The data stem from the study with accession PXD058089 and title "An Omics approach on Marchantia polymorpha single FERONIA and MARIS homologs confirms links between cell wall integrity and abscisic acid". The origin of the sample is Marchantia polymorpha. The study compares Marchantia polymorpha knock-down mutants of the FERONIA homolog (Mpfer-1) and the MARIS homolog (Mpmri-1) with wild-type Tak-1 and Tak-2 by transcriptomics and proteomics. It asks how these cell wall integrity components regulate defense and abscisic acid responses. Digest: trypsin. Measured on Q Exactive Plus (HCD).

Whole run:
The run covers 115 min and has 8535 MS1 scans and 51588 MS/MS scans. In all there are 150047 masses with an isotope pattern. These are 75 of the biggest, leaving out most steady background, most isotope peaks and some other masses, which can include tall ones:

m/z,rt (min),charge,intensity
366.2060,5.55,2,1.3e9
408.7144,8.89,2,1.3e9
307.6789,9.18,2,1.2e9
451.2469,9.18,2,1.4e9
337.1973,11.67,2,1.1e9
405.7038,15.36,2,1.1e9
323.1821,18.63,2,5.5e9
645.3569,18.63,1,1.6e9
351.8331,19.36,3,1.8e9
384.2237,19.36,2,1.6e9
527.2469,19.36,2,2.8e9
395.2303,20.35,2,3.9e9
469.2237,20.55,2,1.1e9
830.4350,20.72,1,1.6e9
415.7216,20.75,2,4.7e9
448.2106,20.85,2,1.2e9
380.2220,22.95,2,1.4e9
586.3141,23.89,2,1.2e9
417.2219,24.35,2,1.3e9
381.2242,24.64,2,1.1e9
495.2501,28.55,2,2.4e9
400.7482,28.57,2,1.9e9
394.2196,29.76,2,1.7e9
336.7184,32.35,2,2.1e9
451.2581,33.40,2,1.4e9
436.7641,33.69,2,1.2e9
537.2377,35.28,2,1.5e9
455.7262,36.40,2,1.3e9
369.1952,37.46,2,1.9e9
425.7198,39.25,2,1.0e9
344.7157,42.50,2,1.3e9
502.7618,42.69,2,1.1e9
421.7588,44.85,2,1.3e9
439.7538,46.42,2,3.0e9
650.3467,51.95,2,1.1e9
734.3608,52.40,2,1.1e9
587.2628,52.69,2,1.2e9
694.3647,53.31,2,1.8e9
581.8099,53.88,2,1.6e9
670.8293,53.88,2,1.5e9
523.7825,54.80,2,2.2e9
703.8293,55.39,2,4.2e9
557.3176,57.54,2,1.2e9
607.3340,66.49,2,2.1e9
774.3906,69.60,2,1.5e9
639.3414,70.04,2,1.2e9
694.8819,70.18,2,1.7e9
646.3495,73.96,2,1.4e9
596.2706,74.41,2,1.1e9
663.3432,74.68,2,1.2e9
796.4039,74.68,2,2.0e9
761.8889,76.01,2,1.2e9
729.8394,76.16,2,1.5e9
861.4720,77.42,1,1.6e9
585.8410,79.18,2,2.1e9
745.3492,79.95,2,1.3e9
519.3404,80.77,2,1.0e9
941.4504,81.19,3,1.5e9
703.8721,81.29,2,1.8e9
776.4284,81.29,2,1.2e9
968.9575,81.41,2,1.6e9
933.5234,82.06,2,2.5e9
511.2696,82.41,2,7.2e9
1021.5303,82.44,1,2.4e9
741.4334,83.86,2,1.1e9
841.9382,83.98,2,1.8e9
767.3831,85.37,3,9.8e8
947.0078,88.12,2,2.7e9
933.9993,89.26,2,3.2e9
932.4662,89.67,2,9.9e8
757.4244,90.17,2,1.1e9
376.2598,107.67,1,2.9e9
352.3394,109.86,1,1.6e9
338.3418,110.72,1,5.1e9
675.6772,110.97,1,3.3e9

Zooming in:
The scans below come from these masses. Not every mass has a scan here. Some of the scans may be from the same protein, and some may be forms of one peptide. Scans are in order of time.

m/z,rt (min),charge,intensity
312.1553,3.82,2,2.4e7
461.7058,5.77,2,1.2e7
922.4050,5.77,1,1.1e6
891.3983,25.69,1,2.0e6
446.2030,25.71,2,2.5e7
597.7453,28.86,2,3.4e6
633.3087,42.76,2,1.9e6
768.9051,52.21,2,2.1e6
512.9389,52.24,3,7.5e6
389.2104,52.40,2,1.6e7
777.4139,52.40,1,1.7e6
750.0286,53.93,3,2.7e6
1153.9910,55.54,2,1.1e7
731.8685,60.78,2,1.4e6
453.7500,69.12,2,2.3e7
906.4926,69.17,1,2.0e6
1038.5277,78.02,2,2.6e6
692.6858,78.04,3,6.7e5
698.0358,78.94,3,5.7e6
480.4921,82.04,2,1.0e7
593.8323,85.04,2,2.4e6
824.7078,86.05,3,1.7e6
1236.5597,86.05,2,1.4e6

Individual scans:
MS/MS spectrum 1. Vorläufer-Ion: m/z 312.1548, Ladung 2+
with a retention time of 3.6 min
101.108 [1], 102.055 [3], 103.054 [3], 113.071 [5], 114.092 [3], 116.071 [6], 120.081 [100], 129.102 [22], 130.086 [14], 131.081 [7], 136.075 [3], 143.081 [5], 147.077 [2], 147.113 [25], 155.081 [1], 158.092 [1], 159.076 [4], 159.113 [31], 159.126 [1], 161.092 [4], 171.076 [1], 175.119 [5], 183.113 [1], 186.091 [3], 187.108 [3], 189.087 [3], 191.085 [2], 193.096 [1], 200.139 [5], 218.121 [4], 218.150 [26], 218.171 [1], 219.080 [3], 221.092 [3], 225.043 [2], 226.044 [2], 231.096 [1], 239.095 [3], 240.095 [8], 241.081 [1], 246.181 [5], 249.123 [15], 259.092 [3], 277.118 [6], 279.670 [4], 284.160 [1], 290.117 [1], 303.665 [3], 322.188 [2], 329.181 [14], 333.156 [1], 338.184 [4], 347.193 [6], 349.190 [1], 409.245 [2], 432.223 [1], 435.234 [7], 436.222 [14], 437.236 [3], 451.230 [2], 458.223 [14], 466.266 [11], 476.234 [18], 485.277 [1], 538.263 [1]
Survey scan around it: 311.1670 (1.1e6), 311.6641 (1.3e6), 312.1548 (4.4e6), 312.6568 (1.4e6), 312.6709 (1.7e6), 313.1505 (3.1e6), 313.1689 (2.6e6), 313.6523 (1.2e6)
Fragment matches: no assignments
Candidates: unassigned

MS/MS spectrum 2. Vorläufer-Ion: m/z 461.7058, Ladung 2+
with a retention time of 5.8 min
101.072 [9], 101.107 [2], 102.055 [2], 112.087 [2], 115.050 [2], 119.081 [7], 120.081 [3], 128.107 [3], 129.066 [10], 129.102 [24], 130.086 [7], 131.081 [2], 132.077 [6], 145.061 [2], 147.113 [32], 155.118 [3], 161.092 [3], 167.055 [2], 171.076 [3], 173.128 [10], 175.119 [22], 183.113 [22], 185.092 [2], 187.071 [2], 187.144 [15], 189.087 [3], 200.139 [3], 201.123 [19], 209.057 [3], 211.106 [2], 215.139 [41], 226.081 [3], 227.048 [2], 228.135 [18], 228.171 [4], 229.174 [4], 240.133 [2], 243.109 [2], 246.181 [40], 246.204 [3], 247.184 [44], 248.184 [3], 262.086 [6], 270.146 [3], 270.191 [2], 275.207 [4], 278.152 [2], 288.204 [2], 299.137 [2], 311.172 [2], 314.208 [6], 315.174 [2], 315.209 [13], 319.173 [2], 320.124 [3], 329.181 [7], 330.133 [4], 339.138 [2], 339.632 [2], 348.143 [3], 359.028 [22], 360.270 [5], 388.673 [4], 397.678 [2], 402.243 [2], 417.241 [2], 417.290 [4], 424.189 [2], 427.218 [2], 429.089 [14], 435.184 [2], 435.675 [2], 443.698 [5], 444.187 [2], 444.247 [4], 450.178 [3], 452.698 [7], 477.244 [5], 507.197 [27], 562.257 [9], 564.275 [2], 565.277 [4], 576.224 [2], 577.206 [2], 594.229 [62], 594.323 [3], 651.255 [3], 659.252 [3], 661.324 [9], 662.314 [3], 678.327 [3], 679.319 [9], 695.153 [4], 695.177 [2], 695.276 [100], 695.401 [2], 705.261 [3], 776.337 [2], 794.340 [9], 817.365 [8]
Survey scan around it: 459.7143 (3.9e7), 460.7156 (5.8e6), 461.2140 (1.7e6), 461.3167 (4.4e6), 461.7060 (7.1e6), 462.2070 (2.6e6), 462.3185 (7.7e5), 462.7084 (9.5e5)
Fragment matches:
695.276	y6
594.229	y5
507.197	y4
175.119	y1
228.135	b3
129.066	b2
794.340	y7
101.072	a2
452.698	p-H2O 2+
329.181	b4
388.673	y7-H2O 2+
348.143	y6 2+
450.178	y3
200.139	a3
339.138	y6-H2O 2+
776.337	y7-H2O
577.206	y5-NH3
311.172	b4-H2O
339.632	y6-NH3 2+
576.224	y5-H2O
112.087	imm(R-NH3)
397.678	y7 2+
424.189	y8-H2O 2+
Candidates:
#1 GAVTSGC(cam)DR, 99%
From: Sucrose-phosphate synthase (AXG93_1335s1210, A0A176W6G9)

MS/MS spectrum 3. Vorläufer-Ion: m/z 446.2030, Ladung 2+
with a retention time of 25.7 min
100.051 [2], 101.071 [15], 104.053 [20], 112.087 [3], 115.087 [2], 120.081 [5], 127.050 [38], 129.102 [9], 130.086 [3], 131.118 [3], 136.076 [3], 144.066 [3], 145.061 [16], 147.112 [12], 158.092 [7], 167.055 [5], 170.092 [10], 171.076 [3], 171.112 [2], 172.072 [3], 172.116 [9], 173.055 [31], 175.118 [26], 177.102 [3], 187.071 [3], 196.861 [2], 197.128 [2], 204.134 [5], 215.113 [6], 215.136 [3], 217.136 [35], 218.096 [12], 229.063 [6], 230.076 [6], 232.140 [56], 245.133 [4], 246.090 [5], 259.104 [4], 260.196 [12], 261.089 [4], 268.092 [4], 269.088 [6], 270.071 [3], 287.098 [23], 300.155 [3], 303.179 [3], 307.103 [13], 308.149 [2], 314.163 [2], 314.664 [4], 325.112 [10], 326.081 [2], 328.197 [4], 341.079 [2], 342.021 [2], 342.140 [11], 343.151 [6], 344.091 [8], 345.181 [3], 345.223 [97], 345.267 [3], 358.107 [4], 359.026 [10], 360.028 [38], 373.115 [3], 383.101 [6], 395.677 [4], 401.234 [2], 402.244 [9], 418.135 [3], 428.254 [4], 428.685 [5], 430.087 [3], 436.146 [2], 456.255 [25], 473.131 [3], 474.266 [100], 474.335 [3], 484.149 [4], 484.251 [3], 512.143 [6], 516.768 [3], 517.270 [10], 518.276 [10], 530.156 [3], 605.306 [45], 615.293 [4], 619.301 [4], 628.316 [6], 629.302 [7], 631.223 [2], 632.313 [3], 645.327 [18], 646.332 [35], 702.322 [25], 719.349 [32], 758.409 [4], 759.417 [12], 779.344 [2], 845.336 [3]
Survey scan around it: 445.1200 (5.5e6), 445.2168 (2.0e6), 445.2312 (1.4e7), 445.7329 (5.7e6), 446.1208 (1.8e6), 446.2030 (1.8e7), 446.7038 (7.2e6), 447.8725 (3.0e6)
Fragment matches:
474.266	y4
345.223	y3
232.140	y2
605.306	y5
719.349	y6
173.055	b2
175.118	y1
456.255	y4-H2O
702.322	y6-NH3
287.098	b3
104.053	imm(M)
145.061	a2
218.096	NM-CO internal
158.092	y1-NH3
230.076	DN internal
215.113	y2-NH3
269.088	b3-H2O
246.090	NM internal
259.104	a3
261.089	ME internal
328.197	y3-NH3
530.156	b5-NH3
418.135	b4
300.155	ELG internal
270.071	b3-NH3
112.087	imm(R-NH3)
171.112	LG internal
Candidates:
#1 GDNMELGR, 99%
From: Sucrose-phosphate synthase (AXG93_1335s1210, A0A176W6G9)

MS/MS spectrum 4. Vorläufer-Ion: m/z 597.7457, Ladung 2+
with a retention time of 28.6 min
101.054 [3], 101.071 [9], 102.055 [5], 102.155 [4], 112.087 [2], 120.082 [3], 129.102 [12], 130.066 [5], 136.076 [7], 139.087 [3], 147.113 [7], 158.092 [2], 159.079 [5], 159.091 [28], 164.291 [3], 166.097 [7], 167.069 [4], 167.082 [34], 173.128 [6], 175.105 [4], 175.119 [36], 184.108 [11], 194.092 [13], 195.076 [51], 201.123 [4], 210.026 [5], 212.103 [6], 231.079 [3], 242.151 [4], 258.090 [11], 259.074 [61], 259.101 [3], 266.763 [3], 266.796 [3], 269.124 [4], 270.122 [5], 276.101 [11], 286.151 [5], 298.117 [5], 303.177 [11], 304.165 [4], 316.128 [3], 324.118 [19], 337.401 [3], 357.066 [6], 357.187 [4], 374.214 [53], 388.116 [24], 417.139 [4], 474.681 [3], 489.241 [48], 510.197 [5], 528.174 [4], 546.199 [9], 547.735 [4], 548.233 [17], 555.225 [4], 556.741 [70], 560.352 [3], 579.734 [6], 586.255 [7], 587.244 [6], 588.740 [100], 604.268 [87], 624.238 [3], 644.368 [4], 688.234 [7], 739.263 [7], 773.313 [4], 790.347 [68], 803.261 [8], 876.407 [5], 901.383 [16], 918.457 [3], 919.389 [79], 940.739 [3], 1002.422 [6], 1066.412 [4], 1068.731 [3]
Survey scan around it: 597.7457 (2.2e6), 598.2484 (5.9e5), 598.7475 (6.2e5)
Fragment matches:
588.740	p-H2O 2+
604.268	y5
919.389	y7
790.347	y6
259.074	b2-NH3
374.214	y3
489.241	y4
175.119	y1
159.091	imm(W)
388.116	b3-NH3
901.383	y7-H2O
276.101	b2
258.090	b2-H2O
303.177	y2
101.071	a1
803.261	b6-H2O
586.255	y5-H2O
688.234	b5-H2O
1002.422	y8-CH4SO
212.103	b2-CH4SO
587.244	y5-NH3
102.055	imm(E)
298.117	EW-H2O internal
286.151	y2-NH3
357.187	y3-NH3
417.139	WDD internal
316.128	EW internal
158.092	y1-NH3
112.087	imm(R-NH3)
Candidates:
#1 QM(ox)EWDDAQR, 99%
From: Sucrose-phosphate synthase (AXG93_1335s1210, A0A176W6G9)

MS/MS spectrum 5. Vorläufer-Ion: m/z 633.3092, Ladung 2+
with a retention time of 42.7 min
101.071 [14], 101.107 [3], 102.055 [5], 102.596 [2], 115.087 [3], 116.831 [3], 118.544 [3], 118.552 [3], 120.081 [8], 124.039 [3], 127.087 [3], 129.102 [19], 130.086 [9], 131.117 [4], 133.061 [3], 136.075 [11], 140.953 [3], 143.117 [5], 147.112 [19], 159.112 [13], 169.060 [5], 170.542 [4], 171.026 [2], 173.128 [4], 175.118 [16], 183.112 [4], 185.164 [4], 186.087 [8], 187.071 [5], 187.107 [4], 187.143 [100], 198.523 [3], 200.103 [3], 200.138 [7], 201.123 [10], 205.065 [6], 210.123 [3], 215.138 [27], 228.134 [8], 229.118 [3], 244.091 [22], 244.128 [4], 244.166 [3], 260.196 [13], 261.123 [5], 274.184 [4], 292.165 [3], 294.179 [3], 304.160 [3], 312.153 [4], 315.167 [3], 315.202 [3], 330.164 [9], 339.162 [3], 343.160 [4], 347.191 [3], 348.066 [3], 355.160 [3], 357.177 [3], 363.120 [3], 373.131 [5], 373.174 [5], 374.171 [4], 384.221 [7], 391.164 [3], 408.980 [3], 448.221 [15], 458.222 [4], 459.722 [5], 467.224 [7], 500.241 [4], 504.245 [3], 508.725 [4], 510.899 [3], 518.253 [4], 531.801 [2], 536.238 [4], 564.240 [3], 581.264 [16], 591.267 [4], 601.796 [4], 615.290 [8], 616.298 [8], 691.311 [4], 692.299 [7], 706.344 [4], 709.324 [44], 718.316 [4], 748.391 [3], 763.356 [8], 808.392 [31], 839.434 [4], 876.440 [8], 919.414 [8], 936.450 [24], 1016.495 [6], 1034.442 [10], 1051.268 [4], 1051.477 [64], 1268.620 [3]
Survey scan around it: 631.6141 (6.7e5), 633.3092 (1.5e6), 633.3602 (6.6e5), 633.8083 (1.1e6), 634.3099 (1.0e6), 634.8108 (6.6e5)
Fragment matches:
187.143	a2
1051.477	y8
709.324	y5
808.392	y6
215.138	b2
936.450	y7
244.091	DQ internal
581.264	y4
175.118	y1
101.071	imm(Q)
136.075	imm(Y)
201.123	LD-CO internal
1034.442	y8-NH3
330.164	b3
228.134	QV internal
919.414	y7-NH3
692.299	y5-NH3
200.138	QV-CO internal
467.224	y3
102.055	imm(E)
459.722	y7-H2O 2+
458.222	b4
312.153	b3-H2O
691.311	y5-H2O
343.160	DQV internal
357.177	LDQ internal
229.118	LD internal
564.240	y4-NH3
304.160	y2
Candidates:
#1 TLDQVQNYER, 99%
From: Serine/threonine-protein kinase RIO1 (AXG93_3719s1400, A0A176VMG5)

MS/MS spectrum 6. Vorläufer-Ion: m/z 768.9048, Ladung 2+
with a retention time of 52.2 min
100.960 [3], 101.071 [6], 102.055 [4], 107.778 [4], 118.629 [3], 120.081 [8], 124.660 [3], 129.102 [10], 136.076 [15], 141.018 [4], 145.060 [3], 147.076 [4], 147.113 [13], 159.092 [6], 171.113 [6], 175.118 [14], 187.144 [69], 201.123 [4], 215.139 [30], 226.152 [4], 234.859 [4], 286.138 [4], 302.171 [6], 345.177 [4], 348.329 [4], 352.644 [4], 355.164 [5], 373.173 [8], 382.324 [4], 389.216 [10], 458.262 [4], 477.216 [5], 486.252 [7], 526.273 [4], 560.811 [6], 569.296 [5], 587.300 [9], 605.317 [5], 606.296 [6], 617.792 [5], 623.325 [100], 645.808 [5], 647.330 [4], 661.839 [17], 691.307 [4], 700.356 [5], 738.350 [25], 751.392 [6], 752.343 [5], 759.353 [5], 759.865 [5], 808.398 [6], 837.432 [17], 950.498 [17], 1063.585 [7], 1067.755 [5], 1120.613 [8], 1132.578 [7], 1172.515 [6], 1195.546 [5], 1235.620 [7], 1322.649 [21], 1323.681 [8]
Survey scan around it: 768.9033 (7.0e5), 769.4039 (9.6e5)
Fragment matches:
623.325	y5
187.144	a2
215.139	b2
738.350	y6
1322.649	y12
950.498	y8
661.839	y12 2+
837.432	y7
147.113	y1
129.102	y1-H2O
389.216	y3
587.300	b6
373.173	LSN(deam)G internal
1120.613	y10
1063.585	y9
1235.620	y11
606.296	y5-NH3
101.071	imm(Q)
302.171	b3
560.811	y10 2+
171.113	GL internal
477.216	PHNQ internal
569.296	b6-H2O
526.273	y4
201.123	LS internal
286.138	N(deam)GL internal
Candidates:
#1 TLSN(deam)GLLVDPHNQK, 99%
From: Sucrose-phosphate synthase (AXG93_1335s1210, A0A176W6G9)

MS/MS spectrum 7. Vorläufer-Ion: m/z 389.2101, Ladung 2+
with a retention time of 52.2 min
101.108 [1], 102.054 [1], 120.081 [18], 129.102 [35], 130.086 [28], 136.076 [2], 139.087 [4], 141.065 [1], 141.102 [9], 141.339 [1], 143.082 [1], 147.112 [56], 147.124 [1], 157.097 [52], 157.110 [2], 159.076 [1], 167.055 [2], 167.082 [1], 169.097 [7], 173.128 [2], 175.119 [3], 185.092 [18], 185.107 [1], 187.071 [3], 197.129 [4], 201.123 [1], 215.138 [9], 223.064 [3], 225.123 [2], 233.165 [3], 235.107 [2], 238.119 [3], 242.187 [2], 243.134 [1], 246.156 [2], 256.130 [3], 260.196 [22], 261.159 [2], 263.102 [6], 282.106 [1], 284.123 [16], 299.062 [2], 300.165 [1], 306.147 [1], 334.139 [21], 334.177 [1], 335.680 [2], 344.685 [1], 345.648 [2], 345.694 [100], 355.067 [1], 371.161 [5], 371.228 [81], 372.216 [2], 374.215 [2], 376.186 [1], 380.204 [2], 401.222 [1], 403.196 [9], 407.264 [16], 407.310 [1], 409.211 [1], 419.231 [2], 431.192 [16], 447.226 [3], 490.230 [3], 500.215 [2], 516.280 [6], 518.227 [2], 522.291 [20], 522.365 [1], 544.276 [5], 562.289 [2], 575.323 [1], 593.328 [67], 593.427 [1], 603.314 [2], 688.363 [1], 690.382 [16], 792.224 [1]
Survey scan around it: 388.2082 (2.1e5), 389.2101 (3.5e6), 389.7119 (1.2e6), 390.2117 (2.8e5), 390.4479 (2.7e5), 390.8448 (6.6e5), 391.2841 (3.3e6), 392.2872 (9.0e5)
Fragment matches:
345.694	y6 2+
593.328	y5
147.112	y1
157.097	a2
129.102	y1-H2O
130.086	y1-NH3
260.196	y2
334.139	ADF internal
522.291	y4
120.081	imm(F)
185.092	b2
284.123	PAD internal
407.264	y3
690.382	y6
431.192	PADF internal
141.102	PA-CO internal
169.097	PA internal
263.102	DF internal
544.276	PADFL internal
238.119	b3-H2O
447.226	ADFL internal
233.165	FL-CO internal
490.230	a5
187.071	AD internal
256.130	b3
242.187	y2-H2O
380.204	p-H2O 2+
500.215	b5-H2O
235.107	DF-CO internal
261.159	FL internal
518.227	b5
101.108	imm(K)
167.082	b2-H2O
575.323	y5-H2O
376.186	DFL internal
159.076	AD-CO internal
Candidates:
#1 SPADFLK, 99%
From: Sucrose-phosphate synthase (AXG93_1335s1210, A0A176W6G9)

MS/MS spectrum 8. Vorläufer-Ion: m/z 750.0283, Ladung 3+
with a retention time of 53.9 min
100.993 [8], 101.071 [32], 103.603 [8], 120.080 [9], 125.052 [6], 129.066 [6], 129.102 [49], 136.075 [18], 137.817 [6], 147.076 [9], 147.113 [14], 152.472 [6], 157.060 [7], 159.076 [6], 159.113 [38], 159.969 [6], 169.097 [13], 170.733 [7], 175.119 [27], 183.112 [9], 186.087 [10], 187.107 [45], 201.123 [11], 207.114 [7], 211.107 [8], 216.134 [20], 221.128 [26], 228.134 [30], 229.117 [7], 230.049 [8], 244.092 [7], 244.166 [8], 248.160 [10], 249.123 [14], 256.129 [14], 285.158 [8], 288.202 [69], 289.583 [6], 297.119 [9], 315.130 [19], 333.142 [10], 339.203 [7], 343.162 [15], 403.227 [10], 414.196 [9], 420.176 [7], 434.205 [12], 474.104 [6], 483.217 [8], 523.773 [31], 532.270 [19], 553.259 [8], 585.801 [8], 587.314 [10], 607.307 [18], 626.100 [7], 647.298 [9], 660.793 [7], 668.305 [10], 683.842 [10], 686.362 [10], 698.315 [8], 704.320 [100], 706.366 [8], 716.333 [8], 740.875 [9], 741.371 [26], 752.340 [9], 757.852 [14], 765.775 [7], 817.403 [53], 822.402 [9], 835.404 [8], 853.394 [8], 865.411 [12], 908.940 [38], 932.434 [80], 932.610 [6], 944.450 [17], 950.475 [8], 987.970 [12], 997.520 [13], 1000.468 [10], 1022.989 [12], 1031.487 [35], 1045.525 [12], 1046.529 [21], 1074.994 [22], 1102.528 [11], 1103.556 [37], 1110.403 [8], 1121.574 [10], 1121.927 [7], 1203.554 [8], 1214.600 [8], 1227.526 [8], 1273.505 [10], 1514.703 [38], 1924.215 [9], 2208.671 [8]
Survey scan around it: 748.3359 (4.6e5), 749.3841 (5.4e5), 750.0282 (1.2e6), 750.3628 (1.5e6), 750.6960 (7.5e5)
Fragment matches:
704.320	y6
932.434	y8
288.202	y2
817.403	y7
187.107	b2
908.940	y17 2+
1514.703	y14
159.113	a2
1031.487	y20 2+
175.119	y1
1074.994	y21 2+
216.134	SK internal
532.270	y4
944.450	y18 2+
343.162	b4-H2O
757.852	y14 2+
256.129	b3-H2O
169.097	b2-H2O
1045.525	y9
865.411	y16 2+
1022.989	y20-NH3 2+
987.970	y19 2+
1102.528	y10
201.123	LD-CO internal
333.142	SSSA internal
403.227	y3
414.196	b5-H2O
647.298	y5
1203.554	b13
716.333	b15 2+
229.117	LD internal
159.076	SA internal
Candidates:
#1 VSSSASSKPSNNGLDIGDEDLR, 99%
From: FGFR1 oncogene partner (FOP) N-terminal dimerisation domain-containing protein (Mp_4g00640, A0AAF6B4X5)

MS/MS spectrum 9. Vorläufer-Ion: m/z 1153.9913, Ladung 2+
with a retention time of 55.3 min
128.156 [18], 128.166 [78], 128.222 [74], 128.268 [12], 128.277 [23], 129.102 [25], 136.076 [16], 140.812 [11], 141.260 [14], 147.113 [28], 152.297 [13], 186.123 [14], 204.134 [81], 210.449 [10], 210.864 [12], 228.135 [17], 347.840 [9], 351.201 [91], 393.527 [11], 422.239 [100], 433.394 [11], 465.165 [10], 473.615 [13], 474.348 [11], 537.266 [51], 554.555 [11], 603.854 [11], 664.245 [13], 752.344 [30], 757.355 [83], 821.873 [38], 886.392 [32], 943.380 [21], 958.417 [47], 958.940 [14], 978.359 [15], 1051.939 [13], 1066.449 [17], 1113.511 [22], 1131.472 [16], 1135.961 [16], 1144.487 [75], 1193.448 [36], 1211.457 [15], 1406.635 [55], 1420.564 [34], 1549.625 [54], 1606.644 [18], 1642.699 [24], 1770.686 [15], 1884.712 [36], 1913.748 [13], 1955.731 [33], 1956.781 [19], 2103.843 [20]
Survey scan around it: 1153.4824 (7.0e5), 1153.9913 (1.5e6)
Fragment matches: no assignments
Candidates: no peptide assigned

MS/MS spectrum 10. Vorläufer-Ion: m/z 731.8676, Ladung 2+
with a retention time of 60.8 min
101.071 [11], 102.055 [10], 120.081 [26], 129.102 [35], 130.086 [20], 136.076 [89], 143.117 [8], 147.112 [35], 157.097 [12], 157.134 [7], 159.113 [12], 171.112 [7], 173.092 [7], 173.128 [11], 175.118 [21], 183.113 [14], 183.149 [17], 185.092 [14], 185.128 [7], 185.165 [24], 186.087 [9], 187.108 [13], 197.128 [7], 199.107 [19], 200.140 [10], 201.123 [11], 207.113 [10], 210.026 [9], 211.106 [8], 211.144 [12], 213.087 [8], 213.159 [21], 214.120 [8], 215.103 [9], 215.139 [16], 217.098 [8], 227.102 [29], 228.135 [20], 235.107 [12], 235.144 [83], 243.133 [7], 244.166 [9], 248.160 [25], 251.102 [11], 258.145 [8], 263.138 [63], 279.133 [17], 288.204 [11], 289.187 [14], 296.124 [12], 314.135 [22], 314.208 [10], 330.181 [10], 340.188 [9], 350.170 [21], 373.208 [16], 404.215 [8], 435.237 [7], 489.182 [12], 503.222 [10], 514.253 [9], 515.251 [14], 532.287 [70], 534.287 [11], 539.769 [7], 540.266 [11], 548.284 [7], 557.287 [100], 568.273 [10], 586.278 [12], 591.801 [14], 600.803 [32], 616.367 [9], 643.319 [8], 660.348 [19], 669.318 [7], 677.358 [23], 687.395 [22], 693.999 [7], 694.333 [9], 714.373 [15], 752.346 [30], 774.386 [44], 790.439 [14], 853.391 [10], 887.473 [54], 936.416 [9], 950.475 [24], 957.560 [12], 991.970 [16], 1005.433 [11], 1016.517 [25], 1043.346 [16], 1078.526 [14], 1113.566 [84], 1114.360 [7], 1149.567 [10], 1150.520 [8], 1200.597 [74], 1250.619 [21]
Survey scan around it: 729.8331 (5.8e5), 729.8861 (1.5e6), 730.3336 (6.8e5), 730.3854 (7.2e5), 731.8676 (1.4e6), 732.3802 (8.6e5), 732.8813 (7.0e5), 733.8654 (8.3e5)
Fragment matches:
557.287	y9 2+
136.076	imm(Y)
1113.566	y9
235.144	a2
1200.597	y10
532.287	y4
263.138	b2
887.473	y7
774.386	y6
600.803	y10 2+
227.102	PE internal
1016.517	y8
314.135	SPE internal
350.170	b3
228.135	LN internal
660.348	y5
199.107	PE-CO internal
279.133	y2
215.139	EL-CO internal
185.092	SP internal
591.801	y10-H2O 2+
296.124	SPE-H2O internal
157.097	SP-CO internal
251.102	YS internal
101.071	imm(Q)
102.055	imm(E)
200.140	LN-CO internal
340.188	PEL internal
643.319	y5-NH3
435.237	y3
243.133	EL internal
548.284	y9-H2O 2+
Candidates:
#1 VYSPELNQPRPY, 99%
From: FGFR1 oncogene partner (FOP) N-terminal dimerisation domain-containing protein (Mp_4g00640, A0AAF6B4X5)

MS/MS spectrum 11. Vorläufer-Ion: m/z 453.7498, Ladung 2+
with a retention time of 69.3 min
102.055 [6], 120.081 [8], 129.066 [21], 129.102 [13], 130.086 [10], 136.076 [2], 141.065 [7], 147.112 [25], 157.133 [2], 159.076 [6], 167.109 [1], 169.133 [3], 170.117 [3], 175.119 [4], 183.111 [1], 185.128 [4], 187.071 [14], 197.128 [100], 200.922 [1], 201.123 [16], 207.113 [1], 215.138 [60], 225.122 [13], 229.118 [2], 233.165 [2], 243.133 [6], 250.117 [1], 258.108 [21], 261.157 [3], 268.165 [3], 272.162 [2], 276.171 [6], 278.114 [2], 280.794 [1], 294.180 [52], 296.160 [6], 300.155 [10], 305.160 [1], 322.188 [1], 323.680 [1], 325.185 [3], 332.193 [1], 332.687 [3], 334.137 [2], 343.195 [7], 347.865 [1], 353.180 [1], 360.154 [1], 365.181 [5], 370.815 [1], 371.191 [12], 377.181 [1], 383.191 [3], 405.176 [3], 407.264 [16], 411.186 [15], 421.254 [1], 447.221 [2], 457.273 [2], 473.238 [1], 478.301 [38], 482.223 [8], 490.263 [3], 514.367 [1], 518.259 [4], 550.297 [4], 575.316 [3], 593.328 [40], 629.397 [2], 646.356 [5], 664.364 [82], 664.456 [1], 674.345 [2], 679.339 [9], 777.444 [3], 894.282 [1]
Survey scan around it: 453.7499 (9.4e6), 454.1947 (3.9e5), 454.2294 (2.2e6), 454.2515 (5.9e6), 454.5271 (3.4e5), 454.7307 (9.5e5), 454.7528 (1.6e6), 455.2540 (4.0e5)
Fragment matches:
664.364	y6
215.138	a2
294.180	y2
593.328	y5
478.301	y4
147.112	y1
258.108	ADA internal
407.264	y3
411.186	b4-H2O
187.071	AD internal
225.122	b2-H2O
129.102	y1-H2O
371.191	IADA internal
130.086	y1-NH3
300.155	IAD internal
120.081	imm(F)
482.223	b5-H2O
243.133	b2
296.160	b3-H2O
102.055	a1
276.171	y2-H2O
159.076	AD-CO internal
646.356	y6-H2O
185.128	IA internal
777.444	y7
575.316	y5-H2O
261.157	LF internal
332.687	y6 2+
233.165	LF-CO internal
447.221	DALF internal
157.133	IA-CO internal
332.193	ALF internal
323.680	y6-H2O 2+
Candidates:
#1 EIADALFK, 99%
From: Sucrose-phosphate synthase (AXG93_1335s1210, A0A176W6G9)

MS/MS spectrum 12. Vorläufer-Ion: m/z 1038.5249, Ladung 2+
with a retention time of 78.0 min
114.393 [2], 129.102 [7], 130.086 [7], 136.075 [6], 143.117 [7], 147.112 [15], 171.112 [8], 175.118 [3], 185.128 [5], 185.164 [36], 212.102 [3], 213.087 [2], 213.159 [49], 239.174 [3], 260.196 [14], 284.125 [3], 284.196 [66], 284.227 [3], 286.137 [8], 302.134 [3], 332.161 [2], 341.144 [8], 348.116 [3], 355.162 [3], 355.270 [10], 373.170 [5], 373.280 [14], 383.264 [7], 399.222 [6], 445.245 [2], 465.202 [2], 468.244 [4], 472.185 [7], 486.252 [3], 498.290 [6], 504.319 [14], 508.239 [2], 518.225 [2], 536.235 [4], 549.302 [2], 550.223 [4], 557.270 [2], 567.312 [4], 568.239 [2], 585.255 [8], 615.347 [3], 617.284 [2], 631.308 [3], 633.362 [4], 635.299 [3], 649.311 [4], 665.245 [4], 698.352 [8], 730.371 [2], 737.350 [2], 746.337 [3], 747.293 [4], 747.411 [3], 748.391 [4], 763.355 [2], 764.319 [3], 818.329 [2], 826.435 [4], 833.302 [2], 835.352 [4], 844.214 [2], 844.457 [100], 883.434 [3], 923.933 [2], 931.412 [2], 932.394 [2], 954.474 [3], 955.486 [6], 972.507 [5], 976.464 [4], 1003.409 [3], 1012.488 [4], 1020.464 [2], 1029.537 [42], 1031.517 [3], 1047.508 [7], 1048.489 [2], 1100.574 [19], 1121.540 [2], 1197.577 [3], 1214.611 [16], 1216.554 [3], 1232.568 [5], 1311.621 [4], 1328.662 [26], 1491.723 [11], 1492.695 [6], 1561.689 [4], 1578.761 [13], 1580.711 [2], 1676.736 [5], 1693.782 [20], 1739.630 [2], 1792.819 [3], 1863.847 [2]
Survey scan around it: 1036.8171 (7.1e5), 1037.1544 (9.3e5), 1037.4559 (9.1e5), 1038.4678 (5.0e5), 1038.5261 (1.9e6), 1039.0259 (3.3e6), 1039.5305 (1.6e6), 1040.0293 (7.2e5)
Fragment matches:
844.457	y7
284.196	b3
213.159	b2
1029.537	y9
185.164	a2
1328.662	y12
1693.782	y15
1100.574	y10
1214.611	y11
147.112	y1
260.196	y2
373.280	y3
504.319	y4
1578.761	y14
1491.723	y13
355.270	y3-H2O
341.144	PNE internal
286.137	AVD internal
698.352	PNEMLL internal
171.112	AV internal
143.117	AV-CO internal
1047.508	b10
383.264	b4
472.185	PNEM internal
129.102	y1-H2O
130.086	y1-NH3
955.486	y8-NH3
136.075	imm(Y)
498.290	b5
399.222	IAVD internal
373.170	AVDS internal
972.507	y8
185.128	IA internal
1311.621	b13-H2O
633.362	y5
748.391	b7
976.464	b9
567.312	b6-H2O
302.134	VDS internal
284.125	VDS-H2O internal
212.102	PN internal
747.411	y6
615.347	y5-H2O
730.371	b7-H2O
923.933	y17-NH3 2+
Candidates:
#1 VIAVDSYNNAGQPNEMLLK, 99%
From: Sucrose-phosphate synthase (AXG93_1335s1210, A0A176W6G9)

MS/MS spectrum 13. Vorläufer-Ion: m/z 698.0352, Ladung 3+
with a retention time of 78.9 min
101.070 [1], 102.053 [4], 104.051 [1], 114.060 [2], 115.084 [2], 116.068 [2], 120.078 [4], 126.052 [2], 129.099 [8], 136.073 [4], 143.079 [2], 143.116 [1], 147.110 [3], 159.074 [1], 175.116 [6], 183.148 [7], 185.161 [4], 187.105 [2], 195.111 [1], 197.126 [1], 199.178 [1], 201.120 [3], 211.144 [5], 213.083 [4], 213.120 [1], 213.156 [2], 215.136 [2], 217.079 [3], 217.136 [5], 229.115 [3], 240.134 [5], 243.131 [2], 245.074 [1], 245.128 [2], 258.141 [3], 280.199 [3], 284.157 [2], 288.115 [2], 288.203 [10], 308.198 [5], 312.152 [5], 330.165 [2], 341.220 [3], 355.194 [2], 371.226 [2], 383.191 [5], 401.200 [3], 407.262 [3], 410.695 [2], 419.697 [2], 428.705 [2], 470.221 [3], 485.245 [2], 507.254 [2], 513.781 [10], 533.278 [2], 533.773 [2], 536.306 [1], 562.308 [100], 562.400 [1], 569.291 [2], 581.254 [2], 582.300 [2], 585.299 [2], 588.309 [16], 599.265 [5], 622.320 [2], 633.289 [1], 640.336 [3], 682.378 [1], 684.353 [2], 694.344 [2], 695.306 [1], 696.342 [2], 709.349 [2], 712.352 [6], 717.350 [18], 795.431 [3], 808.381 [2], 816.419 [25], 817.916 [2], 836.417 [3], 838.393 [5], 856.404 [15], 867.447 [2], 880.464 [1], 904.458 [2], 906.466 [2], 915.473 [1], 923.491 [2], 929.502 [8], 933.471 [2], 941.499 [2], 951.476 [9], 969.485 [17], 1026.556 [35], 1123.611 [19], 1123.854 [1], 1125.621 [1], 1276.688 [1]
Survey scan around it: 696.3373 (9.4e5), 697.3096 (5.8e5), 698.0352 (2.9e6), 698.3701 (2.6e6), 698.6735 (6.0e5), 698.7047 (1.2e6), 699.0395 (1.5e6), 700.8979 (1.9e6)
Fragment matches:
562.308	y10 2+
1026.556	y9
816.419	y7
1123.611	y10
717.350	y6
969.485	b9
588.309	y5
856.404	b8
513.781	y9 2+
288.203	y2
951.476	b9-H2O
929.502	y8
183.148	LP-CO internal
599.265	PDVASE internal
838.393	b8-H2O
383.191	PDVA internal
308.198	LPP internal
211.144	LP internal
312.152	b6-NH3 2+
240.134	b2-H2O
102.053	a1
401.200	ASEL internal
258.141	b2
470.221	b4
217.079	SE internal
407.262	PPIV internal
533.773	b10 2+
569.291	b5
582.300	b11 2+
419.697	b8-H2O 2+
622.320	b6-H2O
485.245	b9 2+
355.194	b3
428.705	b8 2+
709.349	b7-H2O
243.131	EL internal
330.165	SEL internal
195.111	PP internal
159.074	AS internal
536.306	PPIVE internal
Candidates:
#1 EKPDVASELPPIVEGNEIR, 99%
From: Sucrose-phosphate synthase (AXG93_1335s1210, A0A176W6G9)

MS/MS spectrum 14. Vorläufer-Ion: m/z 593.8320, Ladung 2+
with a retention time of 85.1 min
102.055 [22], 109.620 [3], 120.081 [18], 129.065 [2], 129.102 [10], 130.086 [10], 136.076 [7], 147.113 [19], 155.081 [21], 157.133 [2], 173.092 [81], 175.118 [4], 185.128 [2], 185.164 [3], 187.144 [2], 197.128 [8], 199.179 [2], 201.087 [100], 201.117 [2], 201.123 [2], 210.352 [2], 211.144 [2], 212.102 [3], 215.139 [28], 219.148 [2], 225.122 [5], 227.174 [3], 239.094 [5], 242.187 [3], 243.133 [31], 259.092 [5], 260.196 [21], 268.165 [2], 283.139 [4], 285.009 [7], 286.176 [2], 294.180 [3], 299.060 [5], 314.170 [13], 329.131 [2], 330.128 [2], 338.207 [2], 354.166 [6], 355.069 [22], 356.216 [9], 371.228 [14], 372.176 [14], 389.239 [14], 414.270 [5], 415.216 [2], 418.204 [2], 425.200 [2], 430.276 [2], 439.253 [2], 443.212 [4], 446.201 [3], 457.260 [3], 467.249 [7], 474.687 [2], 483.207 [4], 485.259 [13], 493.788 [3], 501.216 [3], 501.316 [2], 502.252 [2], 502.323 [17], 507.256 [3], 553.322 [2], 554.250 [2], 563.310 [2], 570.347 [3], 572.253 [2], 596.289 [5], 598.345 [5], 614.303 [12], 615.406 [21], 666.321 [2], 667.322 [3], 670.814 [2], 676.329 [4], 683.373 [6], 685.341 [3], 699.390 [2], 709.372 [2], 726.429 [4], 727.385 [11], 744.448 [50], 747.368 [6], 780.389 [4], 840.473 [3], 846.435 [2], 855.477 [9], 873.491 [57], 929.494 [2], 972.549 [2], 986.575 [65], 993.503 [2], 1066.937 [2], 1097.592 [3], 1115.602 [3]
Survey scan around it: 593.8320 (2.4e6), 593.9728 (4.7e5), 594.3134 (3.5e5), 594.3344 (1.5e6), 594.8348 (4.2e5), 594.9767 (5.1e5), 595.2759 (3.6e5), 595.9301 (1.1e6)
Fragment matches:
201.087	b2
173.092	a2
986.575	y8
873.491	y7
744.448	y6
243.133	EL internal
215.139	EL-CO internal
102.055	imm(E)
260.196	y2
615.406	y5
147.113	y1
502.323	y4
389.239	y3
372.176	ELE internal
371.228	y3-H2O
485.259	LEEL internal
314.170	b3
130.086	y1-NH3
129.102	y1-H2O
855.477	y7-H2O
356.216	ELL internal
354.166	ELE-H2O internal
225.122	EL-H2O internal
259.092	EE internal
443.212	b4
493.788	y8 2+
501.216	ELEE internal
685.341	b6
667.322	b6-H2O
227.174	LL internal
242.187	y2-H2O
338.207	ELL-H2O internal
425.200	b4-H2O
199.179	LL-CO internal
572.253	b5
554.250	b5-H2O
415.216	a4
286.176	a3
Candidates:
#1 AELEELLEIK, 99%
From: FGFR1 oncogene partner (FOP) N-terminal dimerisation domain-containing protein (Mp_4g00640, A0AAF6B4X5)

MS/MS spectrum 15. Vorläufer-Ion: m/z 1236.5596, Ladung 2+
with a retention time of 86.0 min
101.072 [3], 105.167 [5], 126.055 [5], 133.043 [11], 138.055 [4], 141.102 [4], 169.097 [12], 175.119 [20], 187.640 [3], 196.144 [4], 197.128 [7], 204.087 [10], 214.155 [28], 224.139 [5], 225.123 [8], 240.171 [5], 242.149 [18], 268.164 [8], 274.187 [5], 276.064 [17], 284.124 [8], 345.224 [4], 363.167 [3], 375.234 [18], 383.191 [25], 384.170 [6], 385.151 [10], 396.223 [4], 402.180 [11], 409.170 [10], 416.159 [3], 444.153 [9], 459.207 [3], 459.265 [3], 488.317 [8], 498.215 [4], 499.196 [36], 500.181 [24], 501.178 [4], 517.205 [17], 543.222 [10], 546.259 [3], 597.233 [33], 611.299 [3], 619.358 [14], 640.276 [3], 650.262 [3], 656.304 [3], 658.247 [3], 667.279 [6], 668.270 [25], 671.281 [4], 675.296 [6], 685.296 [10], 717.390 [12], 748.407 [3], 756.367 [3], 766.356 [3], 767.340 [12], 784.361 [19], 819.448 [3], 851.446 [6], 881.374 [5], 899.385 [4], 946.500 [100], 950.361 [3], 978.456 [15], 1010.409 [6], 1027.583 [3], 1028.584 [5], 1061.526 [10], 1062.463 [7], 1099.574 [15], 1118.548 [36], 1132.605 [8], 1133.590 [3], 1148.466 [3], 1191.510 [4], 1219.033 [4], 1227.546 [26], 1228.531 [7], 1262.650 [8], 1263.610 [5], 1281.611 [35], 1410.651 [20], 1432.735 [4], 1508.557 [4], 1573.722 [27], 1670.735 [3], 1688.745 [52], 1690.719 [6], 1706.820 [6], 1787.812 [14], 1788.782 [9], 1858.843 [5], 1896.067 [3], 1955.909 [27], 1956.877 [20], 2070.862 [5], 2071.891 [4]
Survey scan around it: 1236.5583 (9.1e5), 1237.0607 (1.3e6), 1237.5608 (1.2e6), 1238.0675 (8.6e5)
Fragment matches:
946.500	y8
1688.745	y14
1118.548	y10
499.196	b4-H2O
1281.611	y11
597.233	b5-NH3
214.155	a2
1955.909	y17
1573.722	y13
1227.546	p-H2O 2+
668.270	b6-NH3
383.191	DPAV internal
500.181	b4-NH3
175.119	y1
1410.651	y12
784.361	b7
375.234	y3
242.149	b2
517.205	b4
276.064	C(cam)D internal
978.456	y17 2+
1787.812	y15
619.358	y5
767.340	b7-NH3
169.097	PA internal
133.043	imm(C(cam))
402.180	b3
1061.526	y9
385.151	b3-NH3
685.296	b6
444.153	C(cam)DPA internal
284.124	DPA internal
225.123	b2-NH3
268.164	PAV internal
488.317	y4
1062.463	b9
667.279	b6-H2O
675.296	PAVDYE internal
384.170	b3-H2O
1263.610	y11-H2O
881.374	b8-H2O
224.139	b2-H2O
274.187	y2
1858.843	y16
899.385	b8
141.102	PA-CO internal
748.407	y6
101.072	a1
766.356	b7-H2O
756.367	a7
1670.735	y14-H2O
Candidates:
#1 QIC(cam)DPAVDYEYGDPTEMLTVR, 99%
From: Sucrose-phosphate synthase (AXG93_1335s1210, A0A176W6G9)

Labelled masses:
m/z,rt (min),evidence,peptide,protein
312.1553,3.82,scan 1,no label,-
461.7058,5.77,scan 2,GAVTSGC(cam)DR,Sucrose-phosphate synthase (A0A176W6G9)
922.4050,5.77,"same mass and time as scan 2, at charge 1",GAVTSGC(cam)DR,Sucrose-phosphate synthase (A0A176W6G9)
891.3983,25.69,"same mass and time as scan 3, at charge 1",GDNMELGR,Sucrose-phosphate synthase (A0A176W6G9)
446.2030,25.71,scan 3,GDNMELGR,Sucrose-phosphate synthase (A0A176W6G9)
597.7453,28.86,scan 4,QM(ox)EWDDAQR,Sucrose-phosphate synthase (A0A176W6G9)
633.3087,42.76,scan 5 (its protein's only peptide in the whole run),TLDQVQNYER,Serine/threonine-protein kinase RIO1 (A0A176VMG5) (rests on one peptide)
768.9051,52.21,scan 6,TLSN(deam)GLLVDPHNQK,Sucrose-phosphate synthase (A0A176W6G9)
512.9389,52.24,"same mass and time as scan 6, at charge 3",TLSN(deam)GLLVDPHNQK,Sucrose-phosphate synthase (A0A176W6G9)
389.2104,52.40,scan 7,SPADFLK,Sucrose-phosphate synthase (A0A176W6G9)
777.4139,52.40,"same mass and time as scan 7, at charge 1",SPADFLK,Sucrose-phosphate synthase (A0A176W6G9)
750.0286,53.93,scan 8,VSSSASSKPSNNGLDIGDEDLR,FGFR1 oncogene partner (FOP) N-terminal dimerisation domain-containing protein (A0AAF6B4X5)
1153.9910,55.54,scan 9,no label,-
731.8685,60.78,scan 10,VYSPELNQPRPY,FGFR1 oncogene partner (FOP) N-terminal dimerisation domain-containing protein (A0AAF6B4X5)
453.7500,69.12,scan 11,EIADALFK,Sucrose-phosphate synthase (A0A176W6G9)
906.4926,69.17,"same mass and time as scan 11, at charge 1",EIADALFK,Sucrose-phosphate synthase (A0A176W6G9)
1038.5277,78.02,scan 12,VIAVDSYNNAGQPNEMLLK,Sucrose-phosphate synthase (A0A176W6G9)
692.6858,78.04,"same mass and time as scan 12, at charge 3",VIAVDSYNNAGQPNEMLLK,Sucrose-phosphate synthase (A0A176W6G9)
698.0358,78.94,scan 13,EKPDVASELPPIVEGNEIR,Sucrose-phosphate synthase (A0A176W6G9)
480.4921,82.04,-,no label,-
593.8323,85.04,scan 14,AELEELLEIK,FGFR1 oncogene partner (FOP) N-terminal dimerisation domain-containing protein (A0AAF6B4X5)
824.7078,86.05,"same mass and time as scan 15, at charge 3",QIC(cam)DPAVDYEYGDPTEMLTVR,Sucrose-phosphate synthase (A0A176W6G9)
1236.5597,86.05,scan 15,QIC(cam)DPAVDYEYGDPTEMLTVR,Sucrose-phosphate synthase (A0A176W6G9)

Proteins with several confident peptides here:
- Scans 2, 3, 4, 6, 7, 11, 12, 13 and 15: 9 peptides of Sucrose-phosphate synthase (AXG93_1335s1210, A0A176W6G9). These scans cover residues 92-100, 130-148, 180-187, 220-240, 621-642, 730-736, 801-819 and 1033-1041 of its 1083 residues.
- Scans 8, 10 and 14: 3 peptides of FGFR1 oncogene partner (FOP) N-terminal dimerisation domain-containing protein (Mp_4g00640, A0AAF6B4X5). These scans cover residues 96-107, 110-119 and 167-188 of its 507 residues.